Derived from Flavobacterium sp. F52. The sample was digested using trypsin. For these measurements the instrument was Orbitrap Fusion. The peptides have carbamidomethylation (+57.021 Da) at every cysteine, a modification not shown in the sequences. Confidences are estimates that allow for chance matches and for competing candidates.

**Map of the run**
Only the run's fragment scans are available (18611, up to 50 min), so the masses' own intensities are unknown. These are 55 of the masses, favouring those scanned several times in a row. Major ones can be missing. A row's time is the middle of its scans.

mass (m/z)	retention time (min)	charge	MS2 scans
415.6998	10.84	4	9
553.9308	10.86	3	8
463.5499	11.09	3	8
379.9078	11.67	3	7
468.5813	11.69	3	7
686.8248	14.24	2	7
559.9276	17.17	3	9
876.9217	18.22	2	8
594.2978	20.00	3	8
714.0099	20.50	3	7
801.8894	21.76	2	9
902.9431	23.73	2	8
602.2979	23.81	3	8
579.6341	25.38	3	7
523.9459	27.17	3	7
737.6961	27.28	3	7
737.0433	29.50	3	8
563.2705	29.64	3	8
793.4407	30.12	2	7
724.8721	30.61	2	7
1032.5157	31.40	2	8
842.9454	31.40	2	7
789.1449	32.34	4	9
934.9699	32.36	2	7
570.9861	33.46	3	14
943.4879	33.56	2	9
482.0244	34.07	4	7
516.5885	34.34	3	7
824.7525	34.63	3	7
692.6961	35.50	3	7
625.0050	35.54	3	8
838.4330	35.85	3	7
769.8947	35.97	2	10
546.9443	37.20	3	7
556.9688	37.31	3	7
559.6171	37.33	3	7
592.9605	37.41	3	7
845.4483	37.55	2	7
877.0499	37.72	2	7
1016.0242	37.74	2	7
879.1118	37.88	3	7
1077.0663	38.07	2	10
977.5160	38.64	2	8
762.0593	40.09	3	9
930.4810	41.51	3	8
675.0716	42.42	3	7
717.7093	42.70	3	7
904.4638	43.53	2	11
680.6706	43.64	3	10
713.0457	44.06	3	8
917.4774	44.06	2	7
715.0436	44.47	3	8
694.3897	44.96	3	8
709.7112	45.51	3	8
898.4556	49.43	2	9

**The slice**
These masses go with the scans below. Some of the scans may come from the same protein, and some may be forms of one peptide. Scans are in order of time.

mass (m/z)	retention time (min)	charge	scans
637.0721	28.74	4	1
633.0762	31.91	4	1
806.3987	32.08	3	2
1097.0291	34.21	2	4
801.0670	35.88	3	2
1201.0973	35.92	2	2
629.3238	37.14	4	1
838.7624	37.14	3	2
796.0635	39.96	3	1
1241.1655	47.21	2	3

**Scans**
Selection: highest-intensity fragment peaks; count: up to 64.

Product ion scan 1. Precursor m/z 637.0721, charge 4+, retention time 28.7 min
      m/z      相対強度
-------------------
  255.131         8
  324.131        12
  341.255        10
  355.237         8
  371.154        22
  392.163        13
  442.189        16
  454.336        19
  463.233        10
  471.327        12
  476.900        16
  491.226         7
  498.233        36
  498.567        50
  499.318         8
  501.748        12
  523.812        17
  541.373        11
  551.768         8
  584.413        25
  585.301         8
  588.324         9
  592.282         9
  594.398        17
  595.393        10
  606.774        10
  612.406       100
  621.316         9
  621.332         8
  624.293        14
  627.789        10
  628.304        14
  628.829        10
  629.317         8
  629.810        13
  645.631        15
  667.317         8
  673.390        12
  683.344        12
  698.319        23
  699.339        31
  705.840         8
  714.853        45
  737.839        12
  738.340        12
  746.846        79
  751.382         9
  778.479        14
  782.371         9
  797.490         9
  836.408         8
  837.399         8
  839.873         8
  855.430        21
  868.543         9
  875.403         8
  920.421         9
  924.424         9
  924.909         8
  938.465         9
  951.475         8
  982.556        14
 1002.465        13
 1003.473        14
Best hit: KVIISAPSADAPM(+15.99)FVM(+15.99)GVNHETAK, probability 99%
Protein: Glyceraldehyde-3-phosphate dehydrogenase (gapA, A0A1G5HCQ8, Flavobacterium anhuiense)
Explained peaks:
mz,ion
341.255,b3
355.237,b7 2+
371.154,internal PSAD
392.163,internal PM(+15.99)F
442.189,internal PSADA
454.336,b4
498.233,y13 3+
498.567,y13 3+ M+1
541.373,b5
584.413,a6
585.301,y5
594.398,b6-H2O
595.393,b6-NH3
612.406,b6
698.319,y12 2+
699.339,y6
714.853,y13-CH4SO 2+
737.839,y13-H2O 2+
738.340,y13-NH3 2+
746.846,y13 2+
778.479,b8-H2O
782.371,y14 2+
839.873,y15 2+
855.430,y8
875.403,y16 2+
938.465,y9-CH4SO
982.556,b10
1002.465,y9
1003.473,y9 M+1

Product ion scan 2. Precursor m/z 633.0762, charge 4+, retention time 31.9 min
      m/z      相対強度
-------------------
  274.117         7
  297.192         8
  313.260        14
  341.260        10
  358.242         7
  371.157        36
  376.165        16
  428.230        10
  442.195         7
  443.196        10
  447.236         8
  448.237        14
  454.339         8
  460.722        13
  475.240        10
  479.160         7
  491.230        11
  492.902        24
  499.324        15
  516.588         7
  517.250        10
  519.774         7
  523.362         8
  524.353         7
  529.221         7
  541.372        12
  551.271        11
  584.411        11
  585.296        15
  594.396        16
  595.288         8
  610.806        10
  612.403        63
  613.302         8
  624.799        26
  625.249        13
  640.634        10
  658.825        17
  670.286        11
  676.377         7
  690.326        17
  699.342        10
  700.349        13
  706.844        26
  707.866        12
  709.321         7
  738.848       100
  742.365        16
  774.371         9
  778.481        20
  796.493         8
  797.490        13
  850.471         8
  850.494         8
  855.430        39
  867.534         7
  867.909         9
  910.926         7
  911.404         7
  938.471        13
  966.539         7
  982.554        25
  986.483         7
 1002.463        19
Against scan 1, the neutral mass is about 15.98 Da lighter. The peaks in common include scan 1's b4, b5, b6, b10, y5, y6, y8 and y9. Moved by the same mass, divided by the ion's charge: scan 1's y12 2+ to 690.326, y13 2+ to 738.848, y13 3+ to 492.902, y14 2+ to 774.371.
Best hit: KVIISAPSADAPMFVM(+15.99)GVNHETAK, probability 99%
Protein: Glyceraldehyde-3-phosphate dehydrogenase (gapA, A0A1G5HCQ8, Flavobacterium anhuiense)
Explained peaks:
mz,ion
313.260,a3
341.260,b3
371.157,internal PSAD
442.195,internal PSADA
448.237,y4
454.339,b4
475.240,internal PMFV
492.902,y13 3+
516.588,y14 3+
523.362,b5-H2O
524.353,b5-NH3
541.372,b5
551.271,y10 2+
584.411,a6
585.296,y5
594.396,b6-H2O
612.403,b6
624.799,y11 2+
690.326,y12 2+
699.342,y6
738.848,y13 2+
774.371,y14 2+
778.481,b8-H2O
796.493,b8
850.494,b9-NH3
855.430,y8
867.534,b9
910.926,y17 2+
938.471,y9-CH4SO
982.554,b10
1002.463,y9

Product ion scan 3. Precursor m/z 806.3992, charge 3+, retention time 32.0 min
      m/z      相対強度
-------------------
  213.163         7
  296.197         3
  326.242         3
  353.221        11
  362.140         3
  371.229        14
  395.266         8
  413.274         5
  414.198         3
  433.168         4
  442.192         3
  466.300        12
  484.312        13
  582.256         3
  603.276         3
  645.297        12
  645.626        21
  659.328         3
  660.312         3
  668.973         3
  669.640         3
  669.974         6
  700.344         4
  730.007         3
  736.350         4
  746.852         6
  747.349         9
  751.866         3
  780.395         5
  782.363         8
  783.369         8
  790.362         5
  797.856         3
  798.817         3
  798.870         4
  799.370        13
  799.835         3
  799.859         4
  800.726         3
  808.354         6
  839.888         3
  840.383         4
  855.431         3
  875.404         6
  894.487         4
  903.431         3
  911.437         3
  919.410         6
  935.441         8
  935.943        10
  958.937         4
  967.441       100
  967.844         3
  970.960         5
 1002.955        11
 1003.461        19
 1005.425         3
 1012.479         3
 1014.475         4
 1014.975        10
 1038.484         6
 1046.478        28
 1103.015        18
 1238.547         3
Relative to scan 1, the neutral mass is about 128.08 Da lighter. Recurring here: that scan's y8, y13 2+, y14 2+, y15 2+ and y16 2+. Shifted by that mass: that scan's b6 to 484.312 (b5 here).
Best hit: VIISAPSADAPM(+15.99)FVM(+15.99)GVNHETAK, probability 90%
Protein: Glyceraldehyde-3-phosphate dehydrogenase (gapA, A0A1G5HCQ8, Flavobacterium anhuiense)
Explained peaks:
mz,ion
213.163,b2
326.242,b3
395.266,b4-H2O
413.274,b4
442.192,internal PSADA
466.300,b5-H2O
484.312,b5
746.852,y13 2+
747.349,y13 2+ M+1
780.395,y7-H2O
782.363,y14 2+
800.726,prec-NH3 3+
839.888,y15 2+
840.383,y15 2+ M+1
855.431,y8
875.404,y16 2+
935.441,y18-CH4SO 2+
935.943,y18-CH4SO 2+ M+1
958.937,y18-NH3 2+
967.441,y18 2+
970.960,y19-CH4SO 2+
1002.955,y19 2+
1003.461,y19 2+ M+1
1014.475,y20-CH4SO 2+
1046.478,y20 2+
1103.015,y21 2+

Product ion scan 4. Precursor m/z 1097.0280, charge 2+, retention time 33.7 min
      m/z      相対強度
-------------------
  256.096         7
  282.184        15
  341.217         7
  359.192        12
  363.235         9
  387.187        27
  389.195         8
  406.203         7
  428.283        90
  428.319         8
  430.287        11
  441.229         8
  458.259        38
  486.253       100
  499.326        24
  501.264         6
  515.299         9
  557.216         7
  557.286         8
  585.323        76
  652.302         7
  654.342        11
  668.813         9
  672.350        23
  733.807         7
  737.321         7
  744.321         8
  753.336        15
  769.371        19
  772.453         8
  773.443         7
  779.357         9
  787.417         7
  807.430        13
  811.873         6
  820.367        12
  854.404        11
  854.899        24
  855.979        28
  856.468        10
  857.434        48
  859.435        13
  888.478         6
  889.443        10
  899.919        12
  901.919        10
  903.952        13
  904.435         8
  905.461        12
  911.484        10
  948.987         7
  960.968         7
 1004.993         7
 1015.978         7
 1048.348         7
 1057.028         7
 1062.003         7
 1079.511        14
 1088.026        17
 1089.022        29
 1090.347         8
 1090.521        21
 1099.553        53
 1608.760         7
Best hit: ASDLVVSNASCTTN(+0.98)CLAPLAK, probability 60%; else ASDLVVSN(+0.98)ASCTTNCLAPLAK, probability 10%; else other, probability 30%
Same sequence; the site is what is uncertain.
Protein: Glyceraldehyde-3-phosphate dehydrogenase (gapA, A0A1G5HCQ8, Flavobacterium anhuiense), if the peptide is right
Explained peaks for the leading candidate:
mz,ion
256.096,b3-H2O
359.192,a4
387.187,b4
428.283,y4
458.259,a5
486.253,b5
499.326,y5
585.323,b6
654.342,b7-H2O
668.813,y12 2+
672.350,b7
769.371,b8-NH3
772.453,y7
854.404,y16 2+
857.434,b9
903.952,y17 2+
1088.026,prec-H2O 2+
1608.760,y15

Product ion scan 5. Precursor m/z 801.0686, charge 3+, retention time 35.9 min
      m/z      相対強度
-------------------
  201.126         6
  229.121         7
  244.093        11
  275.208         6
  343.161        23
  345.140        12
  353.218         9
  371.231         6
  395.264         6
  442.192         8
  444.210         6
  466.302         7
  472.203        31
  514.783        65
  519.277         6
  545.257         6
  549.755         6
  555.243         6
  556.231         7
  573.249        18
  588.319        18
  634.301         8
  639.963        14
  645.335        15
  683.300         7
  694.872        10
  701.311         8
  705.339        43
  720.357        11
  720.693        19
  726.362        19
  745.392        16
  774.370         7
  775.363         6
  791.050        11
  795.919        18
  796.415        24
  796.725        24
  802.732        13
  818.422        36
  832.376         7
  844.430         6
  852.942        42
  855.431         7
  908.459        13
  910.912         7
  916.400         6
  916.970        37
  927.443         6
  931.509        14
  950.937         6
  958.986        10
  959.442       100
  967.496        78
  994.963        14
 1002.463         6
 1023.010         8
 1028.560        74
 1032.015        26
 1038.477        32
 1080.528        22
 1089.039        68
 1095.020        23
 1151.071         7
Against scan 3, this peptide measures about 15.99 Da lighter. The peaks in common include that scan's y8. Moved by the same mass, divided by the ion's charge: that scan's y14 2+ to 774.370, y18 2+ to 959.442, y19 2+ to 994.963, y20 2+ to 1038.477, y21 2+ to 1095.020.
Best hit: VIISAPSADAPMFVM(+15.99)GVNHETAK, probability 85%; else other, probability 15%
Protein: Glyceraldehyde-3-phosphate dehydrogenase (gapA, A0A1G5HCQ8, Flavobacterium anhuiense)
Explained peaks:
mz,ion
201.126,y2-NH3
395.264,b4-H2O
466.302,b5-H2O
774.370,y14 2+
855.431,y8
910.912,y17 2+
927.443,y18-CH4SO 2+
950.937,y18-NH3 2+
959.442,y18 2+
994.963,y19 2+
1002.463,y9
1038.477,y20 2+
1095.020,y21 2+

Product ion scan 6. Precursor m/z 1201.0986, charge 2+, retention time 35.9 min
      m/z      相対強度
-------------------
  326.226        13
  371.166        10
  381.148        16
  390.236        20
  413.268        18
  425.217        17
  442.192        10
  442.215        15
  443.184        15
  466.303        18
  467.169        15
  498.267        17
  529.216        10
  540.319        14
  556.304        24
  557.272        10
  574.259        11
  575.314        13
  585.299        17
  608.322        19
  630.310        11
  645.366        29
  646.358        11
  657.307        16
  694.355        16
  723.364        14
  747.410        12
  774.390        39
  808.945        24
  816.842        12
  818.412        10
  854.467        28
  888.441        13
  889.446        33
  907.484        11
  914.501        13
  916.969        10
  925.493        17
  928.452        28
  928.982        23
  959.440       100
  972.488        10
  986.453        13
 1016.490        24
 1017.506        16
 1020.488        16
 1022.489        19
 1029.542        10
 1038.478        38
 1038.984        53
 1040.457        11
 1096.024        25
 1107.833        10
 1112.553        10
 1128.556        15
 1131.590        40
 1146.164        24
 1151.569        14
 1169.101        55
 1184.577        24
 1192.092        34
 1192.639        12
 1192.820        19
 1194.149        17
Against scan 3, this peptide measures about 15.99 Da lighter. Shared peaks include scan 3's b4. Shifted by that mass, divided by the ion's charge: scan 3's y18 2+ to 959.440, y20 2+ to 1038.478.
Best hit: VIISAPSADAPM(+15.99)FVMGVNHETAK, probability 75%; else VIISAPSADAPMFVM(+15.99)GVNHETAK, probability 15%
Same sequence; the site is what is uncertain.
Protein: Glyceraldehyde-3-phosphate dehydrogenase (gapA, A0A1G5HCQ8, Flavobacterium anhuiense)
Explained peaks for the leading candidate:
mz,ion
381.148,internal NHE
413.268,b4
442.192,internal PSADA
466.303,b5-H2O
585.299,y5
854.467,b9
907.484,b10-H2O
925.493,b10
959.440,y18 2+
986.453,y9
1038.478,y20 2+
1038.984,y20 2+ M+1
1151.569,y22 2+
1169.101,prec-CH4SO 2+
1192.092,prec-H2O 2+

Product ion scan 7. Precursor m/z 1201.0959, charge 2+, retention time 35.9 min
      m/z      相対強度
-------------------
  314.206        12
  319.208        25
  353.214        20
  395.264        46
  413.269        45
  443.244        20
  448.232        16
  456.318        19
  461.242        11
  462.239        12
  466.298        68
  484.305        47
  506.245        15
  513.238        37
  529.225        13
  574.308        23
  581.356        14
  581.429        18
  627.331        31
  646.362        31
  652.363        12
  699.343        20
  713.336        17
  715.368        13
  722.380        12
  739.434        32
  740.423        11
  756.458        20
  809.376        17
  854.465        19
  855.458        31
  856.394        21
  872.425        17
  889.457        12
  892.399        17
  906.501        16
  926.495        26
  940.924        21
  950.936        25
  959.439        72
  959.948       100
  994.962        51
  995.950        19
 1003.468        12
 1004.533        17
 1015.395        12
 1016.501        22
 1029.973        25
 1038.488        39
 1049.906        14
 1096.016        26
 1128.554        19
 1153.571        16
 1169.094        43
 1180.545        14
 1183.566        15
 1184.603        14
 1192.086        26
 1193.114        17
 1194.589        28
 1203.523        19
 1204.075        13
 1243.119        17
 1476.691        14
Same neutral mass as scan 5, at another charge and at about the same time. The peaks in common include that scan's y18 2+, y19 2+ and y20 2+.
Best hit: VIISAPSADAPMFVM(+15.99)GVNHETAK, probability 65%; else VIISAPSADAPM(+15.99)FVMGVNHETAK, probability 20%
Same sequence; the site is what is uncertain.
Protein: Glyceraldehyde-3-phosphate dehydrogenase (gapA, A0A1G5HCQ8, Flavobacterium anhuiense)
Explained peaks for the leading candidate:
mz,ion
314.206,internal IIS
395.264,b4-H2O
413.269,b4
448.232,y4
456.318,a5
466.298,b5-H2O
484.305,b5
581.356,b6
699.343,y6
739.434,b8
854.465,b9
950.936,y18-NH3 2+
959.439,y18 2+
959.948,y18 2+ M+1
994.962,y19 2+
1004.533,b11-H2O
1029.973,y20-NH3 2+
1038.488,y20 2+
1153.571,b12
1169.094,prec-CH4SO 2+
1184.603,y11-CH4SO
1192.086,prec-H2O 2+
1476.691,y13

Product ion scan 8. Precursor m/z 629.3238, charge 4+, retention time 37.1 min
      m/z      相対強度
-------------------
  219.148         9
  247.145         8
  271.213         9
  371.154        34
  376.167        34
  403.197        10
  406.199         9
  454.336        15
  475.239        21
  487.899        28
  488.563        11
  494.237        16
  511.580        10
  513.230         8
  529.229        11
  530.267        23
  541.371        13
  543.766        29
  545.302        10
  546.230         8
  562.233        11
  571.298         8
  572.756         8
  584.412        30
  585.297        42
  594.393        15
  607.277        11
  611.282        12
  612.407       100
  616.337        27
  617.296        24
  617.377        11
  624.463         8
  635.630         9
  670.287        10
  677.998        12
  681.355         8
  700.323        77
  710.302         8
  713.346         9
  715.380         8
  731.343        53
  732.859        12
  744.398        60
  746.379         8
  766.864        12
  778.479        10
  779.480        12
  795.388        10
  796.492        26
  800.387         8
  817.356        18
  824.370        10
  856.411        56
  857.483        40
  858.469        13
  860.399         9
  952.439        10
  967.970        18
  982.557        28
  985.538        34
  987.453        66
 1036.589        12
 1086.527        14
Against scan 2, the neutral mass is about 15.01 Da lighter. The peaks in common include that scan's b4, b5, b6, b8, b10 and y5. Shifted by that mass, divided by the ion's charge: scan 2's y9 to 987.453, y10 2+ to 543.766, y11 2+ to 617.296, y13 2+ to 731.343, y13 3+ to 487.899.
Best hit: KVIISAPSADAPMFVMGVN(+0.98)HETAK, probability 99%
Protein: Glyceraldehyde-3-phosphate dehydrogenase (gapA, A0A1G5HCQ8, Flavobacterium anhuiense)
Explained peaks:
mz,ion
219.148,internal FV-CO
247.145,internal FV
371.154,internal PSAD
376.167,internal PMF
454.336,b4
475.239,internal PMFV
487.899,y13 3+
494.237,y9 2+
511.580,y14 3+
541.371,b5
543.766,y10 2+
584.412,a6
585.297,y5
594.393,b6-H2O
612.407,b6
617.296,y11 2+
700.323,y6
731.343,y13 2+
766.864,y14 2+
778.479,b8-H2O
796.492,b8
824.370,y15 2+
856.411,y8
982.557,b10
987.453,y9
1086.527,y10

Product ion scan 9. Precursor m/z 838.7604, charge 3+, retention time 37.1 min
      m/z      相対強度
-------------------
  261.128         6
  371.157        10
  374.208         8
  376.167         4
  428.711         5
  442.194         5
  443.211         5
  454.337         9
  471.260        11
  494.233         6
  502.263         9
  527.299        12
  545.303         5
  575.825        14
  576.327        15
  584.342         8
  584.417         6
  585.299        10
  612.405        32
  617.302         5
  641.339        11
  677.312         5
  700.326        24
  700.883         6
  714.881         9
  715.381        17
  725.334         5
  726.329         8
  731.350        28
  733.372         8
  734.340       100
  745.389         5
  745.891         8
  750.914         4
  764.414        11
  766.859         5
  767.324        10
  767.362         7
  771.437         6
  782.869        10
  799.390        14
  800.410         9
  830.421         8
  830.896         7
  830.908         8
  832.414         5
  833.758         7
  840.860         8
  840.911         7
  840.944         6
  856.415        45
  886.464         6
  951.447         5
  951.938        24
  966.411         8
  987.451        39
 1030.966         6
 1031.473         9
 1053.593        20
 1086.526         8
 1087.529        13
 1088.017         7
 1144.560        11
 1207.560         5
Same neutral mass as scan 8, in a different charge state and at about the same time. Recurring here: scan 8's y6, y8, y9, y9 2+, y10, y11 2+, y13 2+ and y14 2+.
Best hit: KVIISAPSADAPMFVMGVN(+0.98)HETAK, probability 98%
Protein: Glyceraldehyde-3-phosphate dehydrogenase (gapA, A0A1G5HCQ8, Flavobacterium anhuiense)
Explained peaks:
mz,ion
371.157,internal PSAD
376.167,internal PMF
428.711,y8 2+
442.194,internal PSADA
454.337,b4
494.233,y9 2+
527.299,b11 2+
575.825,b12 2+
576.327,b12 2+ M+1
585.299,y5
612.405,b6
617.302,y11 2+
641.339,b13 2+
700.326,y6
714.881,b14 2+
731.350,y13 2+
764.414,b15 2+
766.859,y14 2+
767.362,y14 2+ M+1
799.390,y7
856.415,y8
951.938,y18 2+
987.451,y9
1030.966,y20 2+
1031.473,y20 2+ M+1
1053.593,b11
1086.526,y10
1087.529,y21 2+

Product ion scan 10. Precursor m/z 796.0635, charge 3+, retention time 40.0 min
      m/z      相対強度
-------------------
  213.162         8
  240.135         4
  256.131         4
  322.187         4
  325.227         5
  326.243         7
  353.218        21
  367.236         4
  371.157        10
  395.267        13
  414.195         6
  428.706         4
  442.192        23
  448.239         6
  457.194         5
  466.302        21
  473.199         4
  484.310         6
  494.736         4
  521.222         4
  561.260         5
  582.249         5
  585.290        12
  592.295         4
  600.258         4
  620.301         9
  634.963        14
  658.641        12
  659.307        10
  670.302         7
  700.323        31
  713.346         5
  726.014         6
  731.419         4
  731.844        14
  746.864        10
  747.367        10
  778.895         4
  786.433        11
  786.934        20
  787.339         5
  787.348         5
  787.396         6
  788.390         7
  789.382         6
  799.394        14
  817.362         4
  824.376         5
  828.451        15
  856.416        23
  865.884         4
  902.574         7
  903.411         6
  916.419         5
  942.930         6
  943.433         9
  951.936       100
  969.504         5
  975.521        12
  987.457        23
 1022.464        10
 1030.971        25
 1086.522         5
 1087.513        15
Relative to scan 9, this peptide measures about 128.09 Da lighter. Shared peaks include scan 9's y7, y8, y8 2+, y9, y10, y18 2+, y20 2+ and y21 2+. Shifted by that mass: scan 9's b4 to 326.243 (b3 here), b6 to 484.310 (b5 here).
Best hit: VIISAPSADAPMFVMGVN(+0.98)HETAK, probability 98%
Protein: Glyceraldehyde-3-phosphate dehydrogenase (gapA, A0A1G5HCQ8, Flavobacterium anhuiense)
Explained peaks:
mz,ion
213.162,b2
326.243,b3
371.157,internal PSAD
395.267,b4-H2O
428.706,y8 2+
442.192,internal PSADA
448.239,y4
466.302,b5-H2O
484.310,b5
700.323,y6
799.394,y7
824.376,y15 2+
856.416,y8
903.411,y17 2+
942.930,y18-H2O 2+
943.433,y18-H2O 2+ M+1
951.936,y18 2+
987.457,y9
1022.464,y20-NH3 2+
1030.971,y20 2+
1086.522,y10
1087.513,y21 2+

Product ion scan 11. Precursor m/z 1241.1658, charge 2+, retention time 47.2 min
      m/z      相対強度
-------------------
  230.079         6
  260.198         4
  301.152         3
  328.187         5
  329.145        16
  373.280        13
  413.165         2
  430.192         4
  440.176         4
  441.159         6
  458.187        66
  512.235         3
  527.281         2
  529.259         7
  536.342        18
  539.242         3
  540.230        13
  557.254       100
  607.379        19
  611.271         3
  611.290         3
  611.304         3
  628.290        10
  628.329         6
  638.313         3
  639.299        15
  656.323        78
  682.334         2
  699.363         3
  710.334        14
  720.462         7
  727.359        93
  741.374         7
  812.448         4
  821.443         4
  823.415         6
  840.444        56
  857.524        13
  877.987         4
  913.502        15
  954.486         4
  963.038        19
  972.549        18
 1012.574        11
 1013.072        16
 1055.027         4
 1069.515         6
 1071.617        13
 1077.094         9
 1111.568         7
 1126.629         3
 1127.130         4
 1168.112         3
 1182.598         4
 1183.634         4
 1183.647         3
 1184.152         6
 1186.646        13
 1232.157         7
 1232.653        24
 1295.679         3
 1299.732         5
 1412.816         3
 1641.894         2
Best hit: DNVEVVAINDLLDVDHLAYLLK, probability 99%
Protein: Glyceraldehyde-3-phosphate dehydrogenase (gapA, A0A1G5HCQ8, Flavobacterium anhuiense)
Explained peaks:
mz,ion
230.079,b2
260.198,y2
301.152,a3
328.187,internal VEV
329.145,b3
373.280,y3
430.192,a4
440.176,b4-H2O
441.159,b4-NH3
458.187,b4
529.259,a5
536.342,y4
539.242,b5-H2O
540.230,b5-NH3
557.254,b5
607.379,y5
628.329,a6
638.313,b6-H2O
639.299,b6-NH3
656.323,b6
699.363,a7
710.334,b7-NH3
720.462,y6
727.359,b7
812.448,a8
821.443,y14 2+
823.415,b8-NH3
840.444,b8
857.524,y7
877.987,y15 2+
913.502,y16 2+
954.486,b9
963.038,y17 2+
972.549,y8
1012.574,y18 2+
1013.072,y18 2+ M+1
1055.027,b19 2+
1069.515,b10
1071.617,y9
1077.094,y19 2+
1111.568,b20 2+
1126.629,y20 2+
1127.130,y20 2+ M+1
1168.112,b21 2+
1182.598,b11
1183.647,y21 2+
1184.152,y21 2+ M+1
1186.646,y10
1232.157,prec-H2O 2+
1232.653,prec-NH3 2+
1295.679,b12
1299.732,y11
1412.816,y12
1641.894,y14

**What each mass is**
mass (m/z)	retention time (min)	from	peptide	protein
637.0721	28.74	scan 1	KVIISAPSADAPM(+15.99)FVM(+15.99)GVNHETAK	gapA
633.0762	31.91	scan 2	KVIISAPSADAPMFVM(+15.99)GVNHETAK	gapA
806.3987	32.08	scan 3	VIISAPSADAPM(+15.99)FVM(+15.99)GVNHETAK	gapA
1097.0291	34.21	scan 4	ASDLVVSNASCTTN(+0.98)CLAPLAK (uncertain)	gapA, if the peptide is right
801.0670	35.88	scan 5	VIISAPSADAPMFVM(+15.99)GVNHETAK	gapA
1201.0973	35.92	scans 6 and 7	VIISAPSADAPM(+15.99)FVMGVNHETAK (site uncertain)	gapA
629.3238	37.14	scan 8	KVIISAPSADAPMFVMGVN(+0.98)HETAK	gapA
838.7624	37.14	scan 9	KVIISAPSADAPMFVMGVN(+0.98)HETAK	gapA
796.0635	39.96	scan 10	VIISAPSADAPMFVMGVN(+0.98)HETAK	gapA
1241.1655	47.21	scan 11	DNVEVVAINDLLDVDHLAYLLK	gapA

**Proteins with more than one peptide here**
- Scans 1, 2, 3, 5, 6, 7, 8, 9, 10 and 11: 3 peptides of Glyceraldehyde-3-phosphate dehydrogenase (gapA, A0A1G5HCQ8, Flavobacterium anhuiense). These scans cover residues 26-47 and 117-140 of its 334 residues. Scan 4 may belong here too.